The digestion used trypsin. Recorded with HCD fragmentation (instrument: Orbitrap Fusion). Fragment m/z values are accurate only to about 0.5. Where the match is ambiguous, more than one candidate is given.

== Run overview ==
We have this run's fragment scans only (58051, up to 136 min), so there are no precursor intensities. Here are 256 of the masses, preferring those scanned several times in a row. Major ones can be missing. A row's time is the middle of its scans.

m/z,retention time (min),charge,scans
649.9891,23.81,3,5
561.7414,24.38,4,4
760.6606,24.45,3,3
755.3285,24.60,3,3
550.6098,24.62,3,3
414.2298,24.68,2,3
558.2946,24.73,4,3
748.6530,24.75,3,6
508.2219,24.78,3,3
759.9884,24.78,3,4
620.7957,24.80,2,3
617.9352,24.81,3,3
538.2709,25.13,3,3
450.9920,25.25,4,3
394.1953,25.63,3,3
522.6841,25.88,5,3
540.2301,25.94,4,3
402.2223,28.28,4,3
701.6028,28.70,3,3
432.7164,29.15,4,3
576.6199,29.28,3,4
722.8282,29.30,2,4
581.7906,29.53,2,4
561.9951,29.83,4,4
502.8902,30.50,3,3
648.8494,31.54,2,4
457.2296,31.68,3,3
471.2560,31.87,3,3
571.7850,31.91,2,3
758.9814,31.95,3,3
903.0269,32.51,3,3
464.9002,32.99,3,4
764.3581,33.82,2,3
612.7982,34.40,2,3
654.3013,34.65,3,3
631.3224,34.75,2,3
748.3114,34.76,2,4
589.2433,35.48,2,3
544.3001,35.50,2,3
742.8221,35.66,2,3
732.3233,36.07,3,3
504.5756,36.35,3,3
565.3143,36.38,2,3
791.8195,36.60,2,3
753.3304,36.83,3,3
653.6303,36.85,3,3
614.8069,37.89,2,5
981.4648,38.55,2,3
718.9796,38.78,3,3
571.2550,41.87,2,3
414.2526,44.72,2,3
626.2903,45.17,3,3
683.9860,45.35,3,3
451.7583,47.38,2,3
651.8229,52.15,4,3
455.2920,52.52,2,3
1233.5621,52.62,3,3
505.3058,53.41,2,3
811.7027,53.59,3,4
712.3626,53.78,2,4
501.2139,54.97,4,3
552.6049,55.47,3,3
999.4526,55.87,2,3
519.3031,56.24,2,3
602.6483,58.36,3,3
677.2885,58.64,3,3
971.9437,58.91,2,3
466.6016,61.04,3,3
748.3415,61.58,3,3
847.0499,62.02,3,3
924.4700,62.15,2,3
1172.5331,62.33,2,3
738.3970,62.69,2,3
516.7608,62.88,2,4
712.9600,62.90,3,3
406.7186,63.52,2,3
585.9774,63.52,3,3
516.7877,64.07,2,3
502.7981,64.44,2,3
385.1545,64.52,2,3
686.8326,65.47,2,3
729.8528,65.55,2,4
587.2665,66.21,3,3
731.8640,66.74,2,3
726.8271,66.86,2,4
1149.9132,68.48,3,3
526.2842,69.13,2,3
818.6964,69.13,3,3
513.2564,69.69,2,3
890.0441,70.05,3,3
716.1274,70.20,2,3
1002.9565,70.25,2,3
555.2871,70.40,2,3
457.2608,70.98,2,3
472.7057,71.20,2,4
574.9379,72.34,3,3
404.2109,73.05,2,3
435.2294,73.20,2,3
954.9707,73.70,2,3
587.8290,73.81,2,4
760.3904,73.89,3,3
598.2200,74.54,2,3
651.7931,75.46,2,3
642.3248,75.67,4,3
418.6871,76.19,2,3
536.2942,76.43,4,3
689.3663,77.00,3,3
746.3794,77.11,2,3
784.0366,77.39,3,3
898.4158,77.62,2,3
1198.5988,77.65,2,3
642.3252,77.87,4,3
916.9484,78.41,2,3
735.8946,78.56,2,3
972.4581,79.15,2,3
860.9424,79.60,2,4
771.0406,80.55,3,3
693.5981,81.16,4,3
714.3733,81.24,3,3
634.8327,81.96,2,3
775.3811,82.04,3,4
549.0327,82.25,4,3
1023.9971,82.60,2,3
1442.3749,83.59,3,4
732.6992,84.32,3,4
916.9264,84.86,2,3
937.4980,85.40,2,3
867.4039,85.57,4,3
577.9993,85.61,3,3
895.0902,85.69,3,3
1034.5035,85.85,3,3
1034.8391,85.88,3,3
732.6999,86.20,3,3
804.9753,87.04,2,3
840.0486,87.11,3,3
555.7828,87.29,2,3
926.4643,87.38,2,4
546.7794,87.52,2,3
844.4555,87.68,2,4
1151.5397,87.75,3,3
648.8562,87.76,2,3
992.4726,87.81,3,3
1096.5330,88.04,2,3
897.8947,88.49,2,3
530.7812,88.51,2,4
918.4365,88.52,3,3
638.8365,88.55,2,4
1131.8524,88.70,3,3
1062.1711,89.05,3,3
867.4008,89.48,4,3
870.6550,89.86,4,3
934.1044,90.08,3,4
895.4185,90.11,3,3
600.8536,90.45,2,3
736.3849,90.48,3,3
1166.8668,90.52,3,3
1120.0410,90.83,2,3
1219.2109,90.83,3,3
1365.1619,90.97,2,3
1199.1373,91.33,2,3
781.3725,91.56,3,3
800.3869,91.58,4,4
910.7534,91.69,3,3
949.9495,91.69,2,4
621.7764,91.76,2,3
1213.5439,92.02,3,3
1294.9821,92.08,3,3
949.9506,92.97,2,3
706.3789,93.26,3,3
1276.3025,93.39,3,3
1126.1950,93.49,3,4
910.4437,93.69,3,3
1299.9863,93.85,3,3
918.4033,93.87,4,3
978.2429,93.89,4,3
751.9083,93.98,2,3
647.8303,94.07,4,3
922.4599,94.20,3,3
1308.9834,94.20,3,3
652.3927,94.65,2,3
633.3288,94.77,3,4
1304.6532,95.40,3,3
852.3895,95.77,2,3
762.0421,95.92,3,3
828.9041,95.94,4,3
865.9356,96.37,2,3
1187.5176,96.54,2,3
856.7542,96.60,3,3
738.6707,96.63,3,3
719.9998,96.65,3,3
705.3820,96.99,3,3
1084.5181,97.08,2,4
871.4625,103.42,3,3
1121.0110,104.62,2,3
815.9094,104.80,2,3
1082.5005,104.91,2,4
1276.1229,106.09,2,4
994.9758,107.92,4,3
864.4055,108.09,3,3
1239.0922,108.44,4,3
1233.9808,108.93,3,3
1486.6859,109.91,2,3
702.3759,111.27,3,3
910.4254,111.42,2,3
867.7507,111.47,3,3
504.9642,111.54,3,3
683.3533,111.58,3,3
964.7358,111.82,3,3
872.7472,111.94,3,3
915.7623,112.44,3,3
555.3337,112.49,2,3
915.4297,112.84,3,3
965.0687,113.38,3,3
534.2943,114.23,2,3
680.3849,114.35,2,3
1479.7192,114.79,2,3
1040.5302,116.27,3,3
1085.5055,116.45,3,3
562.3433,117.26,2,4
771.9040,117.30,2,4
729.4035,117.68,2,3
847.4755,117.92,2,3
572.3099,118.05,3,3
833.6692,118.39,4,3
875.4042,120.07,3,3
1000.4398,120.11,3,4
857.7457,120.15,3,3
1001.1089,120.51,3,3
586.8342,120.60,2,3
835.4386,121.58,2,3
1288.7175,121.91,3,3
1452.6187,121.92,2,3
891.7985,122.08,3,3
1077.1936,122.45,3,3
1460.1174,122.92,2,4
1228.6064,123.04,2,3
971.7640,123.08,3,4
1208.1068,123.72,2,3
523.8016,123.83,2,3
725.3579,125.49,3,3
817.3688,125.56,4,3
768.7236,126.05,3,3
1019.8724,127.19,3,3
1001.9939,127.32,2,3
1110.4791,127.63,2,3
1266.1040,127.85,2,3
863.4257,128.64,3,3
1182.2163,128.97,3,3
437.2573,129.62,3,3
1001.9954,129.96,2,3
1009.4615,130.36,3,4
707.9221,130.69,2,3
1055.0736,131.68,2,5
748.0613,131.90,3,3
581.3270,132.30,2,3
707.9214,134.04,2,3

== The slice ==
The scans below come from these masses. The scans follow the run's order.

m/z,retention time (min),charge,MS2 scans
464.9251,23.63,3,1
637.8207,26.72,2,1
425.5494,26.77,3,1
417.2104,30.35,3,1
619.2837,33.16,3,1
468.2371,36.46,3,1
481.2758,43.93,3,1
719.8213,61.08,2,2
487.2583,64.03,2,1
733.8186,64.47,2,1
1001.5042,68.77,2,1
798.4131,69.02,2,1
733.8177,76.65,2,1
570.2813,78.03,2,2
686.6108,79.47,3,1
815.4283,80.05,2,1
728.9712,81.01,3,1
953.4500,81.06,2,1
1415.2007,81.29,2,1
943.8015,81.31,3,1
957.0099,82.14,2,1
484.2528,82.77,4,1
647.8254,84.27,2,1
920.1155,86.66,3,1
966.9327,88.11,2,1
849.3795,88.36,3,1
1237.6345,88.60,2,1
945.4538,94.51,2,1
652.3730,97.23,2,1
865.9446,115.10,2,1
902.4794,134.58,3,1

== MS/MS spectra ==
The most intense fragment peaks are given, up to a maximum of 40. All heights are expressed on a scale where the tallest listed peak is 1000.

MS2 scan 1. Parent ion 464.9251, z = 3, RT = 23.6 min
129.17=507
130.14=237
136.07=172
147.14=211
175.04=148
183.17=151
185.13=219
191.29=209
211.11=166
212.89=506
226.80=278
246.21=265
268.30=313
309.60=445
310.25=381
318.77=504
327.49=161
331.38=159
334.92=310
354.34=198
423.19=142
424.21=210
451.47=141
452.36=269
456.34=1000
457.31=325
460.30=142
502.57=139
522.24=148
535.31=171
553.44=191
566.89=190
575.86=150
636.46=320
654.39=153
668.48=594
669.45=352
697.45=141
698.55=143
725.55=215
Ranking:
- RHSATTAPDPLVK [99%]
Fragment matches:
129.17=507 "a1 or y1-H2O"
130.14=237 "none"
136.07=172 "none"
147.14=211 "y1"
175.04=148 "none"
183.17=151 "none"
185.13=219 "none"
191.29=209 "b3^2"
211.11=166 "none"
212.89=506 "none"
226.80=278 "b4^2"
246.21=265 "y2"
268.30=313 "none"
309.60=445 "none"
310.25=381 "none"
318.77=504 "b6-H2O^2"
327.49=161 "none"
331.38=159 "none"
334.92=310 "y6^2"
354.34=198 "b7-H2O^2"
423.19=142 "none"
424.21=210 "none"
451.47=141 "none"
452.36=269 "b4"
456.34=1000 "y4"
457.31=325 "y4 13C"
460.30=142 "b9-H2O^2"
502.57=139 "none"
522.24=148 "none"
535.31=171 "b5-H2O"
553.44=191 "b5 or y5-H2O"
566.89=190 "none"
575.86=150 "none"
636.46=320 "none"
654.39=153 "b6"
668.48=594 "y6"
669.45=352 "none"
697.45=141 "none"
698.55=143 "none"
725.55=215 "b7"

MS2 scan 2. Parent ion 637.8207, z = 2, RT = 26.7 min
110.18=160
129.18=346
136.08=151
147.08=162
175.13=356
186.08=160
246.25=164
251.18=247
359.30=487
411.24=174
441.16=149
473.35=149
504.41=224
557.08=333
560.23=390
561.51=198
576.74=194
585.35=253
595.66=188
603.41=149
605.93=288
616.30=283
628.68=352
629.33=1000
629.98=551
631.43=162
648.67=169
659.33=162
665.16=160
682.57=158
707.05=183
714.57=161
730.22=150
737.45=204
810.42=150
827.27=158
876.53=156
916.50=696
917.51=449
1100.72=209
Ranking:
- RLEGEESDLAR [99%]
Fragment matches:
110.18=160 "none"
129.18=346 "a1"
136.08=151 "none"
147.08=162 "none"
175.13=356 "y1"
186.08=160 "none"
246.25=164 "y2"
251.18=247 "none"
359.30=487 "y3"
411.24=174 "none"
441.16=149 "none"
473.35=149 "none"
504.41=224 "none"
557.08=333 "none"
560.23=390 "y10^2"
561.51=198 "y5"
576.74=194 "none"
585.35=253 "b5"
595.66=188 "none"
603.41=149 "none"
605.93=288 "none"
616.30=283 "none"
628.68=352 "parent-H2O^2"
629.33=1000 "none"
629.98=551 "none"
631.43=162 "none"
648.67=169 "none"
659.33=162 "none"
665.16=160 "none"
682.57=158 "none"
707.05=183 "none"
714.57=161 "none"
730.22=150 "none"
737.45=204 "none"
810.42=150 "none"
827.27=158 "none"
876.53=156 "y8"
916.50=696 "b8"
917.51=449 "b8 13C"
1100.72=209 "none"

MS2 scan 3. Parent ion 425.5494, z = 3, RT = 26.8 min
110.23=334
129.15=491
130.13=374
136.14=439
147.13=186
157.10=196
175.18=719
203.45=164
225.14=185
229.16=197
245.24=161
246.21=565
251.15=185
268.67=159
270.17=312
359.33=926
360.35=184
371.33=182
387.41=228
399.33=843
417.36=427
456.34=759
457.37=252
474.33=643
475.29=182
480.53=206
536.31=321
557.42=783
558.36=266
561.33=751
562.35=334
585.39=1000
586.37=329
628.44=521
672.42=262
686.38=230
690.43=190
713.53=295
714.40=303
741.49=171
The same neutral mass as scan 2, at another charge and at about the same time. The peaks in common include scan 2's b5, y1, y2, y3 and y5.
Ranking:
- RLEGEESDLAR [99%]
Fragment matches:
110.23=334 "none"
129.15=491 "a1"
130.13=374 "none"
136.14=439 "none"
147.13=186 "none"
157.10=196 "y1-H2O"
175.18=719 "y1"
203.45=164 "none"
225.14=185 "none"
229.16=197 "none"
245.24=161 "none"
246.21=565 "y2"
251.15=185 "none"
268.67=159 "none"
270.17=312 "b2"
359.33=926 "y3"
360.35=184 "y3 13C"
371.33=182 "a3"
387.41=228 "none"
399.33=843 "b3"
417.36=427 "none"
456.34=759 "b4"
457.37=252 "b4 13C"
474.33=643 "y4"
475.29=182 "y4 13C"
480.53=206 "none"
536.31=321 "none"
557.42=783 "none"
558.36=266 "none"
561.33=751 "y5"
562.35=334 "y5 13C"
585.39=1000 "b5"
586.37=329 "b5 13C"
628.44=521 "none"
672.42=262 "y6-H2O"
686.38=230 "none"
690.43=190 "y6"
713.53=295 "none"
714.40=303 "b6"
741.49=171 "none"

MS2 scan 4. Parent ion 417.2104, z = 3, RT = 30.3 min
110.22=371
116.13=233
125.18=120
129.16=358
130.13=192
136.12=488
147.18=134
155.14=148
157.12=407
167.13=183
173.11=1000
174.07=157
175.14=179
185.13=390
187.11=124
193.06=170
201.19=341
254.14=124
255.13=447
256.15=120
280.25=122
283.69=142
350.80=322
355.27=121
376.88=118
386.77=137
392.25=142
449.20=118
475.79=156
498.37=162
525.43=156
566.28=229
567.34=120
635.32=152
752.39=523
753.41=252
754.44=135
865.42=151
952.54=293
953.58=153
Ranking:
- LSPSLGESSHHV [99%]
Fragment matches:
110.22=371 "imm. H"
116.13=233 "none"
125.18=120 "none"
129.16=358 "none"
130.13=192 "none"
136.12=488 "none"
147.18=134 "none"
155.14=148 "none"
157.12=407 "none"
167.13=183 "none"
173.11=1000 "a2"
174.07=157 "none"
175.14=179 "none"
185.13=390 "none"
187.11=124 "none"
193.06=170 "none"
201.19=341 "b2"
254.14=124 "none"
255.13=447 "y2"
256.15=120 "none"
280.25=122 "b3-H2O"
283.69=142 "y5^2"
350.80=322 "y10^3"
355.27=121 "none"
376.88=118 "y7^2"
386.77=137 "none"
392.25=142 "y3"
449.20=118 "none"
475.79=156 "none"
498.37=162 "b5"
525.43=156 "y10^2"
566.28=229 "y5"
567.34=120 "none"
635.32=152 "none"
752.39=523 "y7"
753.41=252 "y7 13C"
754.44=135 "none"
865.42=151 "y8"
952.54=293 "y9"
953.58=153 "y9 13C"

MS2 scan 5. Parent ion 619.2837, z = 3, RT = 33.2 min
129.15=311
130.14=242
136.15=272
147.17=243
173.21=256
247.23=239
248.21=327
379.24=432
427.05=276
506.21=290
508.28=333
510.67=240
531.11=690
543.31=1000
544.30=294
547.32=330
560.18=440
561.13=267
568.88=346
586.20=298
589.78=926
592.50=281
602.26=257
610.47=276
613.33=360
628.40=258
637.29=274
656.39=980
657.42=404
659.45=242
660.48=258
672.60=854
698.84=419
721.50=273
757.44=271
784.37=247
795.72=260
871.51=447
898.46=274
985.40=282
Ranking:
- RPTGMLTNSNM(ox)EEMTK [98%]
Fragment matches:
129.15=311 "a1 or y1-H2O"
130.14=242 "none"
136.15=272 "none"
147.17=243 "y1"
173.21=256 "none"
247.23=239 "none"
248.21=327 "y2"
379.24=432 "y3"
427.05=276 "none"
506.21=290 "none"
508.28=333 "y4"
510.67=240 "none"
531.11=690 "none"
543.31=1000 "b5"
544.30=294 "b5 13C"
547.32=330 "none"
560.18=440 "none"
561.13=267 "none"
568.88=346 "none"
586.20=298 "none"
589.78=926 "none"
592.50=281 "none"
602.26=257 "none"
610.47=276 "b11^2"
613.33=360 "parent-H2O^3"
628.40=258 "a6"
637.29=274 "y5"
656.39=980 "b6"
657.42=404 "none"
659.45=242 "none"
660.48=258 "none"
672.60=854 "none"
698.84=419 "none"
721.50=273 "none"
757.44=271 "b7"
784.37=247 "y6"
795.72=260 "none"
871.51=447 "b8"
898.46=274 "y7"
985.40=282 "y8"

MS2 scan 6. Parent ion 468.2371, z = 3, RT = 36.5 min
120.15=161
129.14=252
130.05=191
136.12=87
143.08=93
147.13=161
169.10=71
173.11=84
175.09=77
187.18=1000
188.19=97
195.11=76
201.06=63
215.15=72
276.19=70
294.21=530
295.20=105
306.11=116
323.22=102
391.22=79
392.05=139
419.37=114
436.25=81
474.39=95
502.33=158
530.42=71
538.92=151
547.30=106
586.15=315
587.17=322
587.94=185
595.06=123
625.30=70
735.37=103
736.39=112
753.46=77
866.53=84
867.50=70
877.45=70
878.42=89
Ranking:
- TIQGHLQSEN(deam)FK [98%]
Fragment matches:
120.15=161 "imm. F"
129.14=252 "y1-H2O"
130.05=191 "none"
136.12=87 "none"
143.08=93 "none"
147.13=161 "y1"
169.10=71 "none"
173.11=84 "none"
175.09=77 "none"
187.18=1000 "a2"
188.19=97 "none"
195.11=76 "none"
201.06=63 "none"
215.15=72 "b2"
276.19=70 "y2-H2O"
294.21=530 "y2"
295.20=105 "none"
306.11=116 "none"
323.22=102 "none"
391.22=79 "none"
392.05=139 "none"
419.37=114 "none"
436.25=81 "none"
474.39=95 "none"
502.33=158 "y8^2"
530.42=71 "none"
538.92=151 "none"
547.30=106 "none"
586.15=315 "none"
587.17=322 "none"
587.94=185 "none"
595.06=123 "y10^2"
625.30=70 "y5"
735.37=103 "y6-H2O"
736.39=112 "none"
753.46=77 "y6"
866.53=84 "y7"
867.50=70 "none"
877.45=70 "none"
878.42=89 "none"

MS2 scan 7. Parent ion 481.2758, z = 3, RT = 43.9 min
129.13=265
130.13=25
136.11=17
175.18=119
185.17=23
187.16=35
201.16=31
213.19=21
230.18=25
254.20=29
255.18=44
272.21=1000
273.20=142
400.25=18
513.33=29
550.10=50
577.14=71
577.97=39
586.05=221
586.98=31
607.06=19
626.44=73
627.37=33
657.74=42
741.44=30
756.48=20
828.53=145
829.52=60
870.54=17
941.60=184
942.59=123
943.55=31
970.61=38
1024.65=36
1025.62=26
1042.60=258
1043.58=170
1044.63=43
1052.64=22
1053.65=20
Ranking:
- KTISDIIAGRDPR [99%]
Fragment matches:
129.13=265 "none"
130.13=25 "none"
136.11=17 "none"
175.18=119 "y1"
185.17=23 "none"
187.16=35 "none"
201.16=31 "none"
213.19=21 "b2-NH3"
230.18=25 "b2"
254.20=29 "y2-H2O"
255.18=44 "y2-NH3"
272.21=1000 "y2"
273.20=142 "none"
400.25=18 "none"
513.33=29 "none"
550.10=50 "none"
577.14=71 "none"
577.97=39 "none"
586.05=221 "b11^2"
586.98=31 "none"
607.06=19 "none"
626.44=73 "none"
627.37=33 "none"
657.74=42 "none"
741.44=30 "none"
756.48=20 "none"
828.53=145 "none"
829.52=60 "none"
870.54=17 "none"
941.60=184 "none"
942.59=123 "none"
943.55=31 "none"
970.61=38 "none"
1024.65=36 "none"
1025.62=26 "none"
1042.60=258 "none"
1043.58=170 "none"
1044.63=43 "none"
1052.64=22 "none"
1053.65=20 "none"

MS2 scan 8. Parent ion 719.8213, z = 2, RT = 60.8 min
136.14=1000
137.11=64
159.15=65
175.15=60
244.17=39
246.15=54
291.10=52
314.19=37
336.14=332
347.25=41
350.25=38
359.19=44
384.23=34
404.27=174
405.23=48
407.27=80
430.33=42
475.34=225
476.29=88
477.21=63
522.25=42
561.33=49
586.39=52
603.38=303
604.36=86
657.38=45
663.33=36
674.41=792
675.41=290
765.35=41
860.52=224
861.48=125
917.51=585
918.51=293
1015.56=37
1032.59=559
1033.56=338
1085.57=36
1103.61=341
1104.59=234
Ranking:
- DGYADGWAQAGTAR [99%]
Fragment matches:
136.14=1000 "imm. Y"
137.11=64 "none"
159.15=65 "imm. W"
175.15=60 "y1"
244.17=39 "none"
246.15=54 "y2"
291.10=52 "none"
314.19=37 "none"
336.14=332 "b3"
347.25=41 "y3"
350.25=38 "none"
359.19=44 "none"
384.23=34 "none"
404.27=174 "y4"
405.23=48 "y4 13C"
407.27=80 "b4"
430.33=42 "none"
475.34=225 "y5"
476.29=88 "y5 13C"
477.21=63 "none"
522.25=42 "b5"
561.33=49 "b6-H2O"
586.39=52 "y6-NH3"
603.38=303 "y6"
604.36=86 "y6 13C"
657.38=45 "y7-NH3"
663.33=36 "none"
674.41=792 "y7"
675.41=290 "y7 13C"
765.35=41 "b7"
860.52=224 "y8"
861.48=125 "y8 13C"
917.51=585 "y9"
918.51=293 "y9 13C"
1015.56=37 "y10-NH3"
1032.59=559 "y10"
1033.56=338 "y10 13C"
1085.57=36 "y11-H2O"
1103.61=341 "y11"
1104.59=234 "y11 13C"

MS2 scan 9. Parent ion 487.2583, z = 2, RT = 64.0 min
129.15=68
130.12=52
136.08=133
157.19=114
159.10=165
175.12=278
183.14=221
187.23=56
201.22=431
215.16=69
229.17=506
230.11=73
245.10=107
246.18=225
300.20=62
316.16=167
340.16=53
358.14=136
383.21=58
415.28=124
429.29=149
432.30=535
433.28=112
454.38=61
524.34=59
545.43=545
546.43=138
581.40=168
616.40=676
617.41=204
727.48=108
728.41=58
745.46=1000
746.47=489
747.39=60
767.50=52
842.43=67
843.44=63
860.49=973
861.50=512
Ranking:
- LDEALWAR [99%]
Fragment matches:
129.15=68 "none"
130.12=52 "none"
136.08=133 "none"
157.19=114 "y1-H2O"
159.10=165 "imm. W"
175.12=278 "y1"
183.14=221 "none"
187.23=56 "none"
201.22=431 "a2"
215.16=69 "none"
229.17=506 "b2"
230.11=73 "none"
245.10=107 "none"
246.18=225 "y2"
300.20=62 "none"
316.16=167 "none"
340.16=53 "b3-H2O"
358.14=136 "b3"
383.21=58 "none"
415.28=124 "y3-NH3"
429.29=149 "b4"
432.30=535 "y3"
433.28=112 "y3 13C"
454.38=61 "none"
524.34=59 "b5-H2O"
545.43=545 "y4"
546.43=138 "y4 13C"
581.40=168 "none"
616.40=676 "y5"
617.41=204 "y5 13C"
727.48=108 "y6-H2O"
728.41=58 "none"
745.46=1000 "y6"
746.47=489 "y6 13C"
747.39=60 "none"
767.50=52 "none"
842.43=67 "y7-H2O"
843.44=63 "none"
860.49=973 "y7"
861.50=512 "y7 13C"

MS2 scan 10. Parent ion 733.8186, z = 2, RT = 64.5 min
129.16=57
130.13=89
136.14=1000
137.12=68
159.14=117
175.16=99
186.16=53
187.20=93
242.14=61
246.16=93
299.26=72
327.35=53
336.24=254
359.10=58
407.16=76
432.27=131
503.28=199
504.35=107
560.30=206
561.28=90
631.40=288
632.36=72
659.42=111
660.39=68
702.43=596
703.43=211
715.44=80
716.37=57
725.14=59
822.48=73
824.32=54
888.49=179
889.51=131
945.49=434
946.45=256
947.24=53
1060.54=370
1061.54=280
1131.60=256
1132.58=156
Against scan 8, the neutral mass is about 27.99 Da heavier. Recurring here: that scan's b3, b4, y1 and y2. Moved by the same mass: scan 8's y4 to 432.27, y5 to 503.28, y6 to 631.40, y7 to 702.43, y8 to 888.49.
Ranking:
- DGYADGWAQAGT(fo)AR [85%]
Fragment matches:
129.16=57 "none"
130.13=89 "none"
136.14=1000 "imm. Y"
137.12=68 "none"
159.14=117 "imm. W"
175.16=99 "y1"
186.16=53 "none"
187.20=93 "none"
242.14=61 "none"
246.16=93 "y2"
299.26=72 "none"
327.35=53 "none"
336.24=254 "b3"
359.10=58 "none"
407.16=76 "b4"
432.27=131 "y4"
503.28=199 "y5"
504.35=107 "none"
560.30=206 "none"
561.28=90 "none"
631.40=288 "y6"
632.36=72 "y6 13C"
659.42=111 "none"
660.39=68 "none"
702.43=596 "y7"
703.43=211 "y7 13C"
715.44=80 "none"
716.37=57 "none"
725.14=59 "none"
822.48=73 "none"
824.32=54 "none"
888.49=179 "y8"
889.51=131 "y8 13C"
945.49=434 "y9"
946.45=256 "none"
947.24=53 "none"
1060.54=370 "y10"
1061.54=280 "y10 13C"
1131.60=256 "y11"
1132.58=156 "y11 13C"

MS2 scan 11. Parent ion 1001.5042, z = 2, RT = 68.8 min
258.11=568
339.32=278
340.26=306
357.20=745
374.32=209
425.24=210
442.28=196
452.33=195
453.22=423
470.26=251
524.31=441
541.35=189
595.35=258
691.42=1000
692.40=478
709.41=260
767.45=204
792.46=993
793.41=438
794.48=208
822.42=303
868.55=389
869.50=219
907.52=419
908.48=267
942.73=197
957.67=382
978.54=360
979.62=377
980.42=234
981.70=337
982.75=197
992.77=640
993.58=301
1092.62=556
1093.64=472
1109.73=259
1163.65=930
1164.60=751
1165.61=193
Ranking:
- QEVLAANIANADTPGYQAR [99%]
Fragment matches:
258.11=568 "b2"
339.32=278 "b3-H2O"
340.26=306 "b3-NH3"
357.20=745 "b3"
374.32=209 "y3"
425.24=210 "none"
442.28=196 "a4"
452.33=195 "b4-H2O"
453.22=423 "b4-NH3"
470.26=251 "b4"
524.31=441 "b5-NH3"
541.35=189 "b5"
595.35=258 "b6-NH3"
691.42=1000 "y6"
692.40=478 "y6 13C"
709.41=260 "b7-NH3"
767.45=204 "none"
792.46=993 "y7"
793.41=438 "y7 13C"
794.48=208 "none"
822.42=303 "b8-NH3"
868.55=389 "none"
869.50=219 "none"
907.52=419 "y8"
908.48=267 "y8 13C"
942.73=197 "none"
957.67=382 "none"
978.54=360 "y9"
979.62=377 "none"
980.42=234 "none"
981.70=337 "none"
982.75=197 "none"
992.77=640 "parent-H2O^2"
993.58=301 "none"
1092.62=556 "y10"
1093.64=472 "y10 13C"
1109.73=259 "none"
1163.65=930 "y11"
1164.60=751 "y11 13C"
1165.61=193 "none"

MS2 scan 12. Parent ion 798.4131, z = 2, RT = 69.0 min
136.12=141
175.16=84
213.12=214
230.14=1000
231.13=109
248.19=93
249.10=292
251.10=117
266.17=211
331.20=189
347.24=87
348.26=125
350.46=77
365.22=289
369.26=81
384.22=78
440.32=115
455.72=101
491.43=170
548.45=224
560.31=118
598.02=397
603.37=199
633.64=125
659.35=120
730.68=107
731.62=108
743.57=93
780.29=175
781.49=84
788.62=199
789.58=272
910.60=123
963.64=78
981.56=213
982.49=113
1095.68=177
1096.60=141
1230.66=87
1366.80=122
Ranking:
- RPDYAPPLANVATPN [99%]
Fragment matches:
136.12=141 "imm. Y"
175.16=84 "none"
213.12=214 "y2-NH3"
230.14=1000 "y2"
231.13=109 "none"
248.19=93 "none"
249.10=292 "none"
251.10=117 "none"
266.17=211 "none"
331.20=189 "y3"
347.24=87 "none"
348.26=125 "none"
350.46=77 "none"
365.22=289 "none"
369.26=81 "b3"
384.22=78 "y4-H2O"
440.32=115 "none"
455.72=101 "none"
491.43=170 "b9^2"
548.45=224 "b10^2"
560.31=118 "none"
598.02=397 "b11^2"
603.37=199 "b5"
633.64=125 "b12^2"
659.35=120 "none"
730.68=107 "none"
731.62=108 "none"
743.57=93 "none"
780.29=175 "none"
781.49=84 "none"
788.62=199 "none"
789.58=272 "parent-H2O^2"
910.60=123 "b8"
963.64=78 "b9-H2O"
981.56=213 "b9"
982.49=113 "b9 13C"
1095.68=177 "b10"
1096.60=141 "b10 13C"
1230.66=87 "none"
1366.80=122 "b13"

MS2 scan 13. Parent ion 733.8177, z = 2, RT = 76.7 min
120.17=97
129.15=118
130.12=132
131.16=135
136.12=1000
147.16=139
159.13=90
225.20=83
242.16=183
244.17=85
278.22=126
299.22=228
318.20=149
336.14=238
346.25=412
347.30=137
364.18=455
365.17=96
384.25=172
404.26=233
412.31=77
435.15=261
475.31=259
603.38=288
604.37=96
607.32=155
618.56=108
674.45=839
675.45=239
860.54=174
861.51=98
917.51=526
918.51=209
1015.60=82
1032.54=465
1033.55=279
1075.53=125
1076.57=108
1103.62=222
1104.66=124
Against scan 8, this peptide measures about 27.99 Da heavier. Shared peaks include scan 8's y4, y5, y6, y7, y8, y9, y10 and y11. Moved by the same mass: scan 8's b3 to 364.18, b4 to 435.15.
Ranking:
- (fo)-DGYADGWAQAGTAR [85%]
Fragment matches:
120.17=97 "none"
129.15=118 "none"
130.12=132 "none"
131.16=135 "none"
136.12=1000 "imm. Y"
147.16=139 "none"
159.13=90 "imm. W"
225.20=83 "none"
242.16=183 "none"
244.17=85 "none"
278.22=126 "none"
299.22=228 "none"
318.20=149 "none"
336.14=238 "a3"
346.25=412 "b3-H2O"
347.30=137 "y3"
364.18=455 "b3"
365.17=96 "b3 13C"
384.25=172 "none"
404.26=233 "y4"
412.31=77 "none"
435.15=261 "b4"
475.31=259 "y5"
603.38=288 "y6"
604.37=96 "y6 13C"
607.32=155 "b6"
618.56=108 "none"
674.45=839 "y7"
675.45=239 "y7 13C"
860.54=174 "y8"
861.51=98 "y8 13C"
917.51=526 "y9"
918.51=209 "y9 13C"
1015.60=82 "y10-NH3"
1032.54=465 "y10"
1033.55=279 "y10 13C"
1075.53=125 "none"
1076.57=108 "none"
1103.62=222 "y11"
1104.66=124 "y11 13C"

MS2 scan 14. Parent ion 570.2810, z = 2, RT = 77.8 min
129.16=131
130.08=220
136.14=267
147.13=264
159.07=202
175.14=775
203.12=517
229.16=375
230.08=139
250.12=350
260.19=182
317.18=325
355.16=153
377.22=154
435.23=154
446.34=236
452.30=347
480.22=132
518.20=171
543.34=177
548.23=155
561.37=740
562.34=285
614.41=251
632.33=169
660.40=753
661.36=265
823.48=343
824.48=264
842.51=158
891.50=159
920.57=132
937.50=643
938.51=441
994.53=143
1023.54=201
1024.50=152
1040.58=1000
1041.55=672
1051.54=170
Ranking:
- VCNYVS[+27.9949]WIK [40%]
Fragment matches:
129.16=131 "y1-H2O"
130.08=220 "y1-NH3"
136.14=267 "imm. Y"
147.13=264 "y1"
159.07=202 "imm. W"
175.14=775 "a2"
203.12=517 "b2"
229.16=375 "none"
230.08=139 "none"
250.12=350 "none"
260.19=182 "y2"
317.18=325 "b3"
355.16=153 "none"
377.22=154 "none"
435.23=154 "none"
446.34=236 "y3"
452.30=347 "none"
480.22=132 "b4"
518.20=171 "none"
543.34=177 "y4-H2O"
548.23=155 "none"
561.37=740 "none"
562.34=285 "none"
614.41=251 "none"
632.33=169 "none"
660.40=753 "y5"
661.36=265 "y5 13C"
823.48=343 "y6"
824.48=264 "none"
842.51=158 "none"
891.50=159 "none"
920.57=132 "y7-NH3"
937.50=643 "y7"
938.51=441 "y7 13C"
994.53=143 "none"
1023.54=201 "y8-NH3"
1024.50=152 "y8-NH3 13C"
1040.58=1000 "y8"
1041.55=672 "y8 13C"
1051.54=170 "none"

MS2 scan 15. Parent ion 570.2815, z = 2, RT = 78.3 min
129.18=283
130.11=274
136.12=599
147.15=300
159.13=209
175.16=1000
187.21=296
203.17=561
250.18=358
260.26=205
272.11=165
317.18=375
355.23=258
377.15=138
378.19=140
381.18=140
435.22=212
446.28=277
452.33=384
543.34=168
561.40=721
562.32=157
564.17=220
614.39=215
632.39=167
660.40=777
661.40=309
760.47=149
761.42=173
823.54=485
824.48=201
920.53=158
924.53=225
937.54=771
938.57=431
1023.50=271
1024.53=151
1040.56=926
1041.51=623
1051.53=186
Ranking:
- VCNYVS[+27.9949]WIK [40%]
Fragment matches:
129.18=283 "y1-H2O"
130.11=274 "none"
136.12=599 "imm. Y"
147.15=300 "y1"
159.13=209 "imm. W"
175.16=1000 "a2"
187.21=296 "none"
203.17=561 "b2"
250.18=358 "none"
260.26=205 "y2"
272.11=165 "none"
317.18=375 "b3"
355.23=258 "none"
377.15=138 "none"
378.19=140 "none"
381.18=140 "none"
435.22=212 "none"
446.28=277 "y3"
452.33=384 "none"
543.34=168 "y4-H2O"
561.40=721 "none"
562.32=157 "none"
564.17=220 "none"
614.39=215 "none"
632.39=167 "none"
660.40=777 "y5"
661.40=309 "y5 13C"
760.47=149 "none"
761.42=173 "none"
823.54=485 "y6"
824.48=201 "y6 13C"
920.53=158 "y7-NH3"
924.53=225 "none"
937.54=771 "y7"
938.57=431 "y7 13C"
1023.50=271 "y8-NH3"
1024.53=151 "y8-NH3 13C"
1040.56=926 "y8"
1041.51=623 "y8 13C"
1051.53=186 "none"

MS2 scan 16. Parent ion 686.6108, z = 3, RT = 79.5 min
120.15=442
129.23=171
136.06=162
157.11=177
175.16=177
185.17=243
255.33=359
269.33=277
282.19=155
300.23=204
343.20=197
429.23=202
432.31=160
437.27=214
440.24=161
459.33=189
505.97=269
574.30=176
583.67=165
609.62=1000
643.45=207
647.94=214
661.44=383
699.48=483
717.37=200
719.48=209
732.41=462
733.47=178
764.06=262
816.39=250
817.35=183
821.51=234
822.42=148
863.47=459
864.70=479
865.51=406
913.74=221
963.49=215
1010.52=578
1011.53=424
Ranking:
- ECPSDECGAGVFMASHFDR [90%]
Fragment matches:
120.15=442 "imm. F"
129.23=171 "none"
136.06=162 "none"
157.11=177 "none"
175.16=177 "y1"
185.17=243 "none"
255.33=359 "none"
269.33=277 "none"
282.19=155 "none"
300.23=204 "none"
343.20=197 "none"
429.23=202 "none"
432.31=160 "y7^2 or y12^3"
437.27=214 "y3"
440.24=161 "none"
459.33=189 "none"
505.97=269 "y8^2"
574.30=176 "y4"
583.67=165 "y10^2"
609.62=1000 "y17^3"
643.45=207 "none"
647.94=214 "y12^2"
661.44=383 "y5"
699.48=483 "y13^2 or b14^2"
717.37=200 "none"
719.48=209 "none"
732.41=462 "y6"
733.47=178 "y6 13C"
764.06=262 "y14^2"
816.39=250 "none"
817.35=183 "none"
821.51=234 "y15^2"
822.42=148 "none"
863.47=459 "y7"
864.70=479 "y16^2"
865.51=406 "none"
913.74=221 "y17^2"
963.49=215 "none"
1010.52=578 "y8"
1011.53=424 "y8 13C"

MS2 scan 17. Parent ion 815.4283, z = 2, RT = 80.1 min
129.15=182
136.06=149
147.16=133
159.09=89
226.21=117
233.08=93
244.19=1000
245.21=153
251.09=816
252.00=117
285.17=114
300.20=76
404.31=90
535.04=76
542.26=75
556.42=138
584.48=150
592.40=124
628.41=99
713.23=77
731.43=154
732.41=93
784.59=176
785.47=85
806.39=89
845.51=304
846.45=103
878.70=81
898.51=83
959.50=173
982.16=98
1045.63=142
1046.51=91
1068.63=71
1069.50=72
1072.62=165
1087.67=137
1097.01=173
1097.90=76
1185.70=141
Ranking:
- GEIFHFNPGSVSIPK with an M+1 precursor [90%]
Fragment matches:
129.15=182 "y1-H2O"
136.06=149 "none"
147.16=133 "y1"
159.09=89 "a2"
226.21=117 "y2-H2O"
233.08=93 "none"
244.19=1000 "y2"
245.21=153 "none"
251.09=816 "none"
252.00=117 "none"
285.17=114 "none"
300.20=76 "b3"
404.31=90 "none"
535.04=76 "b10-H2O^2"
542.26=75 "none"
556.42=138 "a5"
584.48=150 "b5 or b11-H2O^2"
592.40=124 "none"
628.41=99 "none"
713.23=77 "none"
731.43=154 "b6"
732.41=93 "b6 13C"
784.59=176 "y8"
785.47=85 "y8 13C"
806.39=89 "none"
845.51=304 "b7"
846.45=103 "b7 13C"
878.70=81 "none"
898.51=83 "y9"
959.50=173 "none"
982.16=98 "none"
1045.63=142 "y10"
1046.51=91 "y10 13C"
1068.63=71 "b10-H2O"
1069.50=72 "b10-NH3"
1072.62=165 "none"
1087.67=137 "none"
1097.01=173 "none"
1097.90=76 "none"
1185.70=141 "b11"

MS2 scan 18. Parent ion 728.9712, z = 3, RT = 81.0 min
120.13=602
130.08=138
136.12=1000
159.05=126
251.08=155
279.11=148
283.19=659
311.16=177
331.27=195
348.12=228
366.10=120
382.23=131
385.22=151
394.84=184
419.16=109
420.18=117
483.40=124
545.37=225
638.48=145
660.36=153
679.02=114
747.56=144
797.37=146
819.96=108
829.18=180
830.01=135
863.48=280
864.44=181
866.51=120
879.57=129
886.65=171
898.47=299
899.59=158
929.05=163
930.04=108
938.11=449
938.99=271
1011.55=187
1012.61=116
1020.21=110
Ranking:
- FYCDYCDTYLTHDSPSVR [90%]
Fragment matches:
120.13=602 "imm. F"
130.08=138 "none"
136.12=1000 "imm. Y"
159.05=126 "none"
251.08=155 "none"
279.11=148 "none"
283.19=659 "a2"
311.16=177 "b2"
331.27=195 "none"
348.12=228 "none"
366.10=120 "none"
382.23=131 "none"
385.22=151 "none"
394.84=184 "none"
419.16=109 "none"
420.18=117 "none"
483.40=124 "none"
545.37=225 "y5"
638.48=145 "y11^2"
660.36=153 "y6"
679.02=114 "none"
747.56=144 "y13^2"
797.37=146 "y7"
819.96=108 "y14-H2O^2"
829.18=180 "y14^2"
830.01=135 "none"
863.48=280 "none"
864.44=181 "none"
866.51=120 "none"
879.57=129 "none"
886.65=171 "y15^2"
898.47=299 "y8"
899.59=158 "y8 13C"
929.05=163 "y16-H2O^2"
930.04=108 "none"
938.11=449 "y16^2"
938.99=271 "none"
1011.55=187 "y9"
1012.61=116 "y9 13C"
1020.21=110 "none"

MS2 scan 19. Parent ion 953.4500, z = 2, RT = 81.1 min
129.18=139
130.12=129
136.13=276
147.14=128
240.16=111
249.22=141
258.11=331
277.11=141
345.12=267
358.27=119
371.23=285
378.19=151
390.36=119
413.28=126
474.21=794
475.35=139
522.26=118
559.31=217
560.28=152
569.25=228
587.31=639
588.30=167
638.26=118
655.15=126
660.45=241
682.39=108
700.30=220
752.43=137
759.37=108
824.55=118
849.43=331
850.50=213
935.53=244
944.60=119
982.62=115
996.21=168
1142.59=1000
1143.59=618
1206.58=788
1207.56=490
Ranking:
- SEQEIIPLM(ox)PTEEMSR [98%]
Fragment matches:
129.18=139 "none"
130.12=129 "none"
136.13=276 "none"
147.14=128 "none"
240.16=111 "none"
249.22=141 "none"
258.11=331 "none"
277.11=141 "none"
345.12=267 "b3"
358.27=119 "none"
371.23=285 "none"
378.19=151 "none"
390.36=119 "none"
413.28=126 "none"
474.21=794 "b4"
475.35=139 "b4 13C"
522.26=118 "y4"
559.31=217 "a5"
560.28=152 "none"
569.25=228 "b5-H2O"
587.31=639 "b5"
588.30=167 "b5 13C"
638.26=118 "none"
655.15=126 "none"
660.45=241 "y11^2"
682.39=108 "b6-H2O"
700.30=220 "b6"
752.43=137 "y6"
759.37=108 "none"
824.55=118 "none"
849.43=331 "y7"
850.50=213 "y7 13C"
935.53=244 "none"
944.60=119 "parent-H2O^2"
982.62=115 "none"
996.21=168 "none"
1142.59=1000 "none"
1143.59=618 "none"
1206.58=788 "y10"
1207.56=490 "y10 13C"

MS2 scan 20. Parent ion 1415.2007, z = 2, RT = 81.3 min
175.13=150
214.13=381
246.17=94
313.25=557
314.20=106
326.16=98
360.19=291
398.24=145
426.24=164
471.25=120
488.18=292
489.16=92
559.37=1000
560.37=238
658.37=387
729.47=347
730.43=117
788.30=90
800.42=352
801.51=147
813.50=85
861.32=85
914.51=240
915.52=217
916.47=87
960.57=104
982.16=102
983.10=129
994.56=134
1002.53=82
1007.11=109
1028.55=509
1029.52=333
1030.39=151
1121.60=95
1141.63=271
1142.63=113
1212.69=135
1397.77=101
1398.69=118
Ranking:
- VNVIASGDGFSANAEGQALNNAAVAQNAR [99%]
Fragment matches:
175.13=150 "y1"
214.13=381 "b2"
246.17=94 "y2"
313.25=557 "b3"
314.20=106 "none"
326.16=98 "none"
360.19=291 "y3"
398.24=145 "a4"
426.24=164 "b4"
471.25=120 "y4-NH3"
488.18=292 "y4"
489.16=92 "y4 13C"
559.37=1000 "y5"
560.37=238 "y5 13C"
658.37=387 "y6"
729.47=347 "y7"
730.43=117 "y7 13C"
788.30=90 "none"
800.42=352 "y8"
801.51=147 "y8 13C"
813.50=85 "b9"
861.32=85 "none"
914.51=240 "y9"
915.52=217 "none"
916.47=87 "none"
960.57=104 "b10"
982.16=102 "none"
983.10=129 "none"
994.56=134 "none"
1002.53=82 "none"
1007.11=109 "none"
1028.55=509 "y10"
1029.52=333 "y10 13C"
1030.39=151 "none"
1121.60=95 "none"
1141.63=271 "y11"
1142.63=113 "y11 13C"
1212.69=135 "y12"
1397.77=101 "y14"
1398.69=118 "none"

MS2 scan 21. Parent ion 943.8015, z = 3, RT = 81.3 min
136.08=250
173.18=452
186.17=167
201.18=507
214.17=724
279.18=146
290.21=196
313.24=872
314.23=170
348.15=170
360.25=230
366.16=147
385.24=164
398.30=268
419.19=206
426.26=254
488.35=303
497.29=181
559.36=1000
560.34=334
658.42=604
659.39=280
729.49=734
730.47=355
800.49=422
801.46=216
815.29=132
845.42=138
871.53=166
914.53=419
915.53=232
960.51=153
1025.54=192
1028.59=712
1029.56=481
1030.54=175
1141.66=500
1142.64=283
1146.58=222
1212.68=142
Same neutral mass as scan 20, at another charge and at about the same time. The peaks in common include scan 20's y5, y6, y7, y8, y9, y10, y11 and y12.
Ranking:
- VNVIASGDGFSANAEGQALNNAAVAQNAR [99%]
Fragment matches:
136.08=250 "none"
173.18=452 "none"
186.17=167 "a2"
201.18=507 "none"
214.17=724 "b2"
279.18=146 "none"
290.21=196 "none"
313.24=872 "b3"
314.23=170 "none"
348.15=170 "none"
360.25=230 "y3"
366.16=147 "none"
385.24=164 "none"
398.30=268 "a4"
419.19=206 "none"
426.26=254 "b4"
488.35=303 "y4"
497.29=181 "b5"
559.36=1000 "y5"
560.34=334 "y5 13C"
658.42=604 "y6"
659.39=280 "y6 13C"
729.49=734 "y7"
730.47=355 "y7 13C"
800.49=422 "y8"
801.46=216 "y8 13C"
815.29=132 "none"
845.42=138 "none"
871.53=166 "none"
914.53=419 "y9"
915.53=232 "y9 13C"
960.51=153 "b10"
1025.54=192 "none"
1028.59=712 "y10"
1029.56=481 "y10 13C"
1030.54=175 "none"
1141.66=500 "y11"
1142.64=283 "y11 13C"
1146.58=222 "none"
1212.68=142 "y12"

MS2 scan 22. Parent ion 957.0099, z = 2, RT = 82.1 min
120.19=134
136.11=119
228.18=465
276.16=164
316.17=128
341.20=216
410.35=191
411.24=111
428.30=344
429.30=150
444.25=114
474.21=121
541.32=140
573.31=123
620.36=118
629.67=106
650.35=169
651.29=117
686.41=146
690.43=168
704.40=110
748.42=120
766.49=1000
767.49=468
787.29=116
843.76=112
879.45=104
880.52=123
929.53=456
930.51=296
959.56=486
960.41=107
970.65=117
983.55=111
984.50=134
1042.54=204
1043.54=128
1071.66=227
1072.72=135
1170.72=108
Ranking:
- LNLSLDSQLYPQISGHK [99%]
Fragment matches:
120.19=134 "none"
136.11=119 "imm. Y"
228.18=465 "b2"
276.16=164 "none"
316.17=128 "none"
341.20=216 "y3 or b3"
410.35=191 "b4-H2O"
411.24=111 "none"
428.30=344 "b4 or y4"
429.30=150 "none"
444.25=114 "none"
474.21=121 "none"
541.32=140 "y5 or b5"
573.31=123 "none"
620.36=118 "y11-H2O^2"
629.67=106 "none"
650.35=169 "none"
651.29=117 "none"
686.41=146 "none"
690.43=168 "none"
704.40=110 "none"
748.42=120 "y7-H2O"
766.49=1000 "y7"
767.49=468 "y7 13C"
787.29=116 "none"
843.76=112 "none"
879.45=104 "none"
880.52=123 "none"
929.53=456 "y8"
930.51=296 "y8 13C"
959.56=486 "none"
960.41=107 "none"
970.65=117 "none"
983.55=111 "none"
984.50=134 "b9"
1042.54=204 "y9"
1043.54=128 "y9 13C"
1071.66=227 "none"
1072.72=135 "none"
1170.72=108 "y10"

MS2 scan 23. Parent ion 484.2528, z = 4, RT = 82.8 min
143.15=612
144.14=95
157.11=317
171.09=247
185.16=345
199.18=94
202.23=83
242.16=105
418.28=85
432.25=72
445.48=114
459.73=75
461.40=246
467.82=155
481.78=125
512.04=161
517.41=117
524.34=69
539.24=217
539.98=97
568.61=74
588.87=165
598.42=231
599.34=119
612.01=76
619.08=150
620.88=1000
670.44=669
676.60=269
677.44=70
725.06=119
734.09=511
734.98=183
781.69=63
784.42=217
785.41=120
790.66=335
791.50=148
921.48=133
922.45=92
Ranking:
- GLALLDDTLTHWHTNAR [99%]
Fragment matches:
143.15=612 "a2"
144.14=95 "none"
157.11=317 "y1-H2O"
171.09=247 "b2"
185.16=345 "none"
199.18=94 "none"
202.23=83 "none"
242.16=105 "b3"
418.28=85 "none"
432.25=72 "none"
445.48=114 "none"
459.73=75 "none"
461.40=246 "y4 or y7^2"
467.82=155 "none"
481.78=125 "none"
512.04=161 "y8^2"
517.41=117 "none"
524.34=69 "none"
539.24=217 "none"
539.98=97 "none"
568.61=74 "y9^2"
588.87=165 "y15^3"
598.42=231 "y5"
599.34=119 "y5 13C"
612.01=76 "none"
619.08=150 "y10^2"
620.88=1000 "none"
670.44=669 "a7"
676.60=269 "y11^2"
677.44=70 "none"
725.06=119 "y12-H2O^2"
734.09=511 "y12^2"
734.98=183 "none"
781.69=63 "none"
784.42=217 "y6"
785.41=120 "y6 13C"
790.66=335 "y13^2"
791.50=148 "none"
921.48=133 "y7"
922.45=92 "y7 13C"

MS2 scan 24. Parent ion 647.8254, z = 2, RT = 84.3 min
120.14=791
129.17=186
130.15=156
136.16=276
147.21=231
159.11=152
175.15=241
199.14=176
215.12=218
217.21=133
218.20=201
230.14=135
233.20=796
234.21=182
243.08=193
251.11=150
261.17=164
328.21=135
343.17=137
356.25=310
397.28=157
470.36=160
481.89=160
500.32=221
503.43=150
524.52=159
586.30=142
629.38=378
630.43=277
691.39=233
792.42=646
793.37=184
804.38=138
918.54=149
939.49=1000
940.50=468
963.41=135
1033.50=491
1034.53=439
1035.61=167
Ranking:
- (fo)-TLIFYESTHR [70%]
- T(fo)LIFYESTHR [15%]
The fragments leave the site open.
Fragment matches under the best match:
120.14=791 "imm. F"
129.17=186 "none"
130.15=156 "b1"
136.16=276 "imm. Y"
147.21=231 "none"
159.11=152 "none"
175.15=241 "y1"
199.14=176 "none"
215.12=218 "a2"
217.21=133 "none"
218.20=201 "none"
230.14=135 "none"
233.20=796 "none"
234.21=182 "none"
243.08=193 "b2"
251.11=150 "none"
261.17=164 "none"
328.21=135 "a3"
343.17=137 "none"
356.25=310 "b3"
397.28=157 "none"
470.36=160 "y7^2"
481.89=160 "none"
500.32=221 "y4"
503.43=150 "b4"
524.52=159 "none"
586.30=142 "none"
629.38=378 "y5"
630.43=277 "none"
691.39=233 "none"
792.42=646 "y6"
793.37=184 "y6 13C"
804.38=138 "none"
918.54=149 "none"
939.49=1000 "y7"
940.50=468 "y7 13C"
963.41=135 "none"
1033.50=491 "none"
1034.53=439 "none"
1035.61=167 "none"

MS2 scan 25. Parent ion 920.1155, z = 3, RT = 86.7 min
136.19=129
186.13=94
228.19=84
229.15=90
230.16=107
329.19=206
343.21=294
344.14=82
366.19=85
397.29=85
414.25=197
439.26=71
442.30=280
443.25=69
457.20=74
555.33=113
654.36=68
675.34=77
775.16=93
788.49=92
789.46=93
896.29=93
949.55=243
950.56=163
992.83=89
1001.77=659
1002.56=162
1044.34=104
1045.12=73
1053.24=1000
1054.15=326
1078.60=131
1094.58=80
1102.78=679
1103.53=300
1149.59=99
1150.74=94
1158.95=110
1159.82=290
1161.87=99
Ranking:
- IDNVLVCPNSNCISHAEPVSSSFAVR [90%]
Fragment matches:
136.19=129 "none"
186.13=94 "none"
228.19=84 "none"
229.15=90 "b2"
230.16=107 "none"
329.19=206 "none"
343.21=294 "b3"
344.14=82 "none"
366.19=85 "none"
397.29=85 "none"
414.25=197 "a4"
439.26=71 "none"
442.30=280 "b4"
443.25=69 "b4 13C"
457.20=74 "none"
555.33=113 "b5"
654.36=68 "b6"
675.34=77 "none"
775.16=93 "none"
788.49=92 "none"
789.46=93 "none"
896.29=93 "none"
949.55=243 "y9"
950.56=163 "none"
992.83=89 "none"
1001.77=659 "y19^2"
1002.56=162 "none"
1044.34=104 "none"
1045.12=73 "none"
1053.24=1000 "y20^2"
1054.15=326 "none"
1078.60=131 "y10"
1094.58=80 "none"
1102.78=679 "y21^2"
1103.53=300 "none"
1149.59=99 "y11"
1150.74=94 "none"
1158.95=110 "y22^2"
1159.82=290 "none"
1161.87=99 "none"

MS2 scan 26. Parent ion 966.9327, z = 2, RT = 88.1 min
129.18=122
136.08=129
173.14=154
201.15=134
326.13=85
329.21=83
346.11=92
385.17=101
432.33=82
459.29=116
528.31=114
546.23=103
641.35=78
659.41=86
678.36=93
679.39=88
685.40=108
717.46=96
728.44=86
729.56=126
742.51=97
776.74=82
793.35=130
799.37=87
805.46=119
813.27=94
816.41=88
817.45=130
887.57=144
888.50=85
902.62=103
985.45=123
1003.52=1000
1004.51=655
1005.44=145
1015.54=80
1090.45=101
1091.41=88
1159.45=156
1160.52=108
Ranking:
- SLDDDLDGVPLDATEDS(fo)K [25%]
- SLDDDLDGVPLDAT(fo)EDSK [15%]
The fragments leave the site open.
Fragment matches under the best match:
129.18=122 "y1-H2O"
136.08=129 "none"
173.14=154 "a2"
201.15=134 "b2"
326.13=85 "none"
329.21=83 "none"
346.11=92 "none"
385.17=101 "none"
432.33=82 "none"
459.29=116 "none"
528.31=114 "b5-H2O"
546.23=103 "b5"
641.35=78 "b6-H2O"
659.41=86 "b6"
678.36=93 "y6"
679.39=88 "none"
685.40=108 "y13-H2O^2"
717.46=96 "none"
728.44=86 "none"
729.56=126 "none"
742.51=97 "none"
776.74=82 "none"
793.35=130 "y7"
799.37=87 "none"
805.46=119 "none"
813.27=94 "b8-H2O"
816.41=88 "none"
817.45=130 "none"
887.57=144 "none"
888.50=85 "none"
902.62=103 "none"
985.45=123 "y9-H2O"
1003.52=1000 "y9"
1004.51=655 "y9 13C"
1005.44=145 "none"
1015.54=80 "none"
1090.45=101 "none"
1091.41=88 "none"
1159.45=156 "y11"
1160.52=108 "y11 13C"

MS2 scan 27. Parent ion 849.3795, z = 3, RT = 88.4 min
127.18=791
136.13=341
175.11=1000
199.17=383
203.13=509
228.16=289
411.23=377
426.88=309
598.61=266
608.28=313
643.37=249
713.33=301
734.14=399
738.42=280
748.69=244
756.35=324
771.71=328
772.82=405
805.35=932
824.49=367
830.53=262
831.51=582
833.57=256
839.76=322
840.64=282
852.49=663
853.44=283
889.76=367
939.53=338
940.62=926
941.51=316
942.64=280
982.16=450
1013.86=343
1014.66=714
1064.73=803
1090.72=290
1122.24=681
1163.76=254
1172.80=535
Ranking:
- AMTDTFTLQAHDQFSPFSS(fo)SSGR [20%]
- AMTDTFTLQAHDQFSPFS(fo)SSSGR [20%]
- AMTDTFTLQAHDQFSPFSSS(fo)SGR [20%]
- AMTDTFTLQAHDQFSPFSSSS(fo)GR [20%]
The fragments leave the site open.
Fragment matches under the best match:
127.18=791 "none"
136.13=341 "none"
175.11=1000 "y1 or a2"
199.17=383 "none"
203.13=509 "b2"
228.16=289 "none"
411.23=377 "none"
426.88=309 "y8^2"
598.61=266 "none"
608.28=313 "y6"
643.37=249 "none"
713.33=301 "none"
734.14=399 "y13^2"
738.42=280 "y7-NH3"
748.69=244 "y20^3"
756.35=324 "none"
771.71=328 "none"
772.82=405 "none"
805.35=932 "none"
824.49=367 "none"
830.53=262 "none"
831.51=582 "none"
833.57=256 "y15^2"
839.76=322 "none"
840.64=282 "none"
852.49=663 "y8"
853.44=283 "y8 13C"
889.76=367 "y16^2"
939.53=338 "y9"
940.62=926 "y17^2"
941.51=316 "none"
942.64=280 "none"
982.16=450 "none"
1013.86=343 "b18^2 or y18^2"
1014.66=714 "none"
1064.73=803 "y19^2"
1090.72=290 "none"
1122.24=681 "y20^2"
1163.76=254 "y21-H2O^2"
1172.80=535 "y21^2"

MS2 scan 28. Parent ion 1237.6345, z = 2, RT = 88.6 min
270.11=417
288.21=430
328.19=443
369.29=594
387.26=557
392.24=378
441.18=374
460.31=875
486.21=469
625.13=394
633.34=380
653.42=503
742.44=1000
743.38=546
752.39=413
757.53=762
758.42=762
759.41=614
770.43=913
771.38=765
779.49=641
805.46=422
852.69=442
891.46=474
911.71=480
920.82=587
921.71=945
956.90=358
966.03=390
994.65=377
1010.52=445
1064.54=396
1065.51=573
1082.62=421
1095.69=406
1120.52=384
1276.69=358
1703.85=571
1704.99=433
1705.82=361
Ranking:
- VTSVVFHPSQDLVFSASPDATIR with an M+1 precursor [60%]
- VTSVVFHPSQ(deam)DLVFSASPDATIR [25%]
Deamidation and a 13C precursor both add about 1 Da.
Fragment matches under the best match:
270.11=417 "b3-H2O or y2-H2O"
288.21=430 "y2 or b3"
328.19=443 "none"
369.29=594 "b4-H2O"
387.26=557 "b4"
392.24=378 "none"
441.18=374 "none"
460.31=875 "y4"
486.21=469 "b5"
625.13=394 "none"
633.34=380 "b6"
653.42=503 "none"
742.44=1000 "none"
743.38=546 "none"
752.39=413 "b7-H2O"
757.53=762 "none"
758.42=762 "none"
759.41=614 "y7"
770.43=913 "b7"
771.38=765 "none"
779.49=641 "none"
805.46=422 "none"
852.69=442 "y16^2"
891.46=474 "none"
911.71=480 "none"
920.82=587 "none"
921.71=945 "none"
956.90=358 "none"
966.03=390 "none"
994.65=377 "y18^2"
1010.52=445 "none"
1064.54=396 "y10"
1065.51=573 "b10-NH3"
1082.62=421 "b10"
1095.69=406 "none"
1120.52=384 "none"
1276.69=358 "y12"
1703.85=571 "y16"
1704.99=433 "y16 13C"
1705.82=361 "none"

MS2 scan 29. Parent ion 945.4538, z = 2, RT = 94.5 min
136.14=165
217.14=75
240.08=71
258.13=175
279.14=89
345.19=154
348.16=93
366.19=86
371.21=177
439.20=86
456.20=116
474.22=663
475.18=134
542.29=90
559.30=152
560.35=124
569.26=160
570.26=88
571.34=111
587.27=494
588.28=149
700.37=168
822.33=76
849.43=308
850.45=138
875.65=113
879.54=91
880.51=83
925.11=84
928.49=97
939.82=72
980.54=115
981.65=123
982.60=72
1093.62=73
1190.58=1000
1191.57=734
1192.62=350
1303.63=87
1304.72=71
Relative to scan 19, the neutral mass is about 15.99 Da lighter. Recurring here: scan 19's b3, b4, b5, b6 and y7. Shifted by that mass: that scan's y10 to 1190.58.
Ranking:
- SEQEIIPLMPTEEMSR [98%]
Fragment matches:
136.14=165 "none"
217.14=75 "b2"
240.08=71 "none"
258.13=175 "none"
279.14=89 "none"
345.19=154 "b3"
348.16=93 "none"
366.19=86 "none"
371.21=177 "none"
439.20=86 "none"
456.20=116 "b4-H2O"
474.22=663 "b4"
475.18=134 "b4 13C"
542.29=90 "none"
559.30=152 "a5"
560.35=124 "none"
569.26=160 "b5-H2O"
570.26=88 "none"
571.34=111 "none"
587.27=494 "b5"
588.28=149 "b5 13C"
700.37=168 "b6"
822.33=76 "none"
849.43=308 "y7"
850.45=138 "y7 13C"
875.65=113 "none"
879.54=91 "none"
880.51=83 "none"
925.11=84 "none"
928.49=97 "none"
939.82=72 "none"
980.54=115 "y8"
981.65=123 "none"
982.60=72 "none"
1093.62=73 "y9"
1190.58=1000 "y10"
1191.57=734 "y10 13C"
1192.62=350 "none"
1303.63=87 "y11"
1304.72=71 "y11 13C"

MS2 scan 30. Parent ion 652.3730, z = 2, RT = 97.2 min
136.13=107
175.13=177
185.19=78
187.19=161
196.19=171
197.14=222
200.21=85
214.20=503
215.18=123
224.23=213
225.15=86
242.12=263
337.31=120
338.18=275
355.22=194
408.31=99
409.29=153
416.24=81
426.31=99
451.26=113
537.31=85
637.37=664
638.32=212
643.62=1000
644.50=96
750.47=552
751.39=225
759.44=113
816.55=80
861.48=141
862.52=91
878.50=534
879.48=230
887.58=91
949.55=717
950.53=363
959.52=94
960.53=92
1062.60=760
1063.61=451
Ranking:
- QLLAQLGEYLR [99%]
Fragment matches:
136.13=107 "imm. Y"
175.13=177 "y1"
185.19=78 "none"
187.19=161 "none"
196.19=171 "none"
197.14=222 "none"
200.21=85 "none"
214.20=503 "a2"
215.18=123 "none"
224.23=213 "b2-H2O"
225.15=86 "none"
242.12=263 "b2"
337.31=120 "b3-H2O"
338.18=275 "b3-NH3"
355.22=194 "b3"
408.31=99 "b4-H2O"
409.29=153 "b4-NH3"
416.24=81 "none"
426.31=99 "b4"
451.26=113 "y3"
537.31=85 "b5-NH3"
637.37=664 "y5"
638.32=212 "y5 13C"
643.62=1000 "parent-H2O^2"
644.50=96 "none"
750.47=552 "y6"
751.39=225 "y6 13C"
759.44=113 "none"
816.55=80 "none"
861.48=141 "y7-NH3"
862.52=91 "y7-NH3 13C"
878.50=534 "y7"
879.48=230 "y7 13C"
887.58=91 "none"
949.55=717 "y8"
950.53=363 "y8 13C"
959.52=94 "none"
960.53=92 "none"
1062.60=760 "y9"
1063.61=451 "y9 13C"

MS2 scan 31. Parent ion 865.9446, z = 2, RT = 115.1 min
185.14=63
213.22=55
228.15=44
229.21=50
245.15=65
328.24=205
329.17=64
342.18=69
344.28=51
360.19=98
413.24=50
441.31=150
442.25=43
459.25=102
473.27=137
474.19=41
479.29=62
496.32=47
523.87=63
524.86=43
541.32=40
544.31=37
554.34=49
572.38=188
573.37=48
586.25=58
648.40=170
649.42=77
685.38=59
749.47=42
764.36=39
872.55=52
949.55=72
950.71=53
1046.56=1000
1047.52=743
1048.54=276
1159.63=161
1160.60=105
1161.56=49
Ranking:
- VLDLMLPGEDGLSICR [90%]
Fragment matches:
185.14=63 "a2"
213.22=55 "b2"
228.15=44 "none"
229.21=50 "none"
245.15=65 "none"
328.24=205 "b3"
329.17=64 "none"
342.18=69 "none"
344.28=51 "none"
360.19=98 "none"
413.24=50 "a4"
441.31=150 "b4"
442.25=43 "b4 13C"
459.25=102 "none"
473.27=137 "none"
474.19=41 "none"
479.29=62 "none"
496.32=47 "none"
523.87=63 "y10^2"
524.86=43 "none"
541.32=40 "none"
544.31=37 "a5"
554.34=49 "b5-H2O"
572.38=188 "b5"
573.37=48 "none"
586.25=58 "none"
648.40=170 "y6"
649.42=77 "y6 13C"
685.38=59 "b6"
749.47=42 "none"
764.36=39 "b7-H2O"
872.55=52 "none"
949.55=72 "y9"
950.71=53 "y9 13C"
1046.56=1000 "y10"
1047.52=743 "y10 13C"
1048.54=276 "none"
1159.63=161 "y11"
1160.60=105 "y11 13C"
1161.56=49 "none"

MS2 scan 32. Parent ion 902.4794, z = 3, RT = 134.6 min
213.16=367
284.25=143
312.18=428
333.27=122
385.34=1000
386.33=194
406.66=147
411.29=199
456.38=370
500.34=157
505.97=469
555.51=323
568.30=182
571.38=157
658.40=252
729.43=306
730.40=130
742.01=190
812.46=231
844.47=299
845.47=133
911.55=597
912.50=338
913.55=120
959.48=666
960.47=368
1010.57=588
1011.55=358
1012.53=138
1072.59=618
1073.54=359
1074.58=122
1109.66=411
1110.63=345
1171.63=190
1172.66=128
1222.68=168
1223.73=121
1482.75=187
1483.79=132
Ranking:
- PAIGDNPFVVVLPDVVIDDASADPLR with an M+1 precursor [90%]
Fragment matches:
213.16=367 "none"
284.25=143 "none"
312.18=428 "none"
333.27=122 "b7^2"
385.34=1000 "y3"
386.33=194 "y3 13C"
406.66=147 "b8^2"
411.29=199 "none"
456.38=370 "b9^2"
500.34=157 "y4"
505.97=469 "b10^2"
555.51=323 "b11^2"
568.30=182 "b6"
571.38=157 "y5"
658.40=252 "y6"
729.43=306 "y7"
730.40=130 "y7 13C"
742.01=190 "y14^2"
812.46=231 "b8"
844.47=299 "y8"
845.47=133 "y8 13C"
911.55=597 "b9"
912.50=338 "b9 13C"
913.55=120 "none"
959.48=666 "y9"
960.47=368 "y9 13C"
1010.57=588 "b10"
1011.55=358 "b10 13C"
1012.53=138 "none"
1072.59=618 "y10"
1073.54=359 "y10 13C"
1074.58=122 "none"
1109.66=411 "b11"
1110.63=345 "b11 13C"
1171.63=190 "y11"
1172.66=128 "y11 13C"
1222.68=168 "b12"
1223.73=121 "b12 13C"
1482.75=187 "y14"
1483.79=132 "y14 13C"

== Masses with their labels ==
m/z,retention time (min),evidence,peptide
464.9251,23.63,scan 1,RHSATTAPDPLVK
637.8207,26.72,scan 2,RLEGEESDLAR
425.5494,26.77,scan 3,RLEGEESDLAR
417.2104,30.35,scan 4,LSPSLGESSHHV
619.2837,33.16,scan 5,RPTGMLTNSNM(ox)EEMTK
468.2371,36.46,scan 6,TIQGHLQSEN(deam)FK
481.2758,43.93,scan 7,KTISDIIAGRDPR
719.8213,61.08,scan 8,DGYADGWAQAGTAR
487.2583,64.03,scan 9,LDEALWAR
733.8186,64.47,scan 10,DGYADGWAQAGT(fo)AR
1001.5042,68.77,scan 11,QEVLAANIANADTPGYQAR
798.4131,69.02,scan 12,RPDYAPPLANVATPN
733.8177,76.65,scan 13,(fo)-DGYADGWAQAGTAR
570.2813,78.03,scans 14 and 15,VCNYVS[+27.9949]WIK (only a guess)
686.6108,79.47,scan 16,ECPSDECGAGVFMASHFDR
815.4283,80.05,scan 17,GEIFHFNPGSVSIPK with an M+1 precursor
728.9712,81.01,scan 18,FYCDYCDTYLTHDSPSVR
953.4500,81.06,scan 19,SEQEIIPLM(ox)PTEEMSR
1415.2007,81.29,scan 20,VNVIASGDGFSANAEGQALNNAAVAQNAR
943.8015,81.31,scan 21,VNVIASGDGFSANAEGQALNNAAVAQNAR
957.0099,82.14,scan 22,LNLSLDSQLYPQISGHK
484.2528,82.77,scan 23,GLALLDDTLTHWHTNAR
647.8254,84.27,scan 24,(fo)-TLIFYESTHR (site uncertain)
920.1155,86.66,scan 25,IDNVLVCPNSNCISHAEPVSSSFAVR
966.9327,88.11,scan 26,SLDDDLDGVPLDATEDS(fo)K (only a guess)
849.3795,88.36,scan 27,AMTDTFTLQAHDQFSPFSS(fo)SSGR (site uncertain)
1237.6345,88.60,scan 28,VTSVVFHPSQDLVFSASPDATIR with an M+1 precursor (uncertain)
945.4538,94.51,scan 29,SEQEIIPLMPTEEMSR
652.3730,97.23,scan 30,QLLAQLGEYLR
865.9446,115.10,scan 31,VLDLMLPGEDGLSICR
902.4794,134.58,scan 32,PAIGDNPFVVVLPDVVIDDASADPLR with an M+1 precursor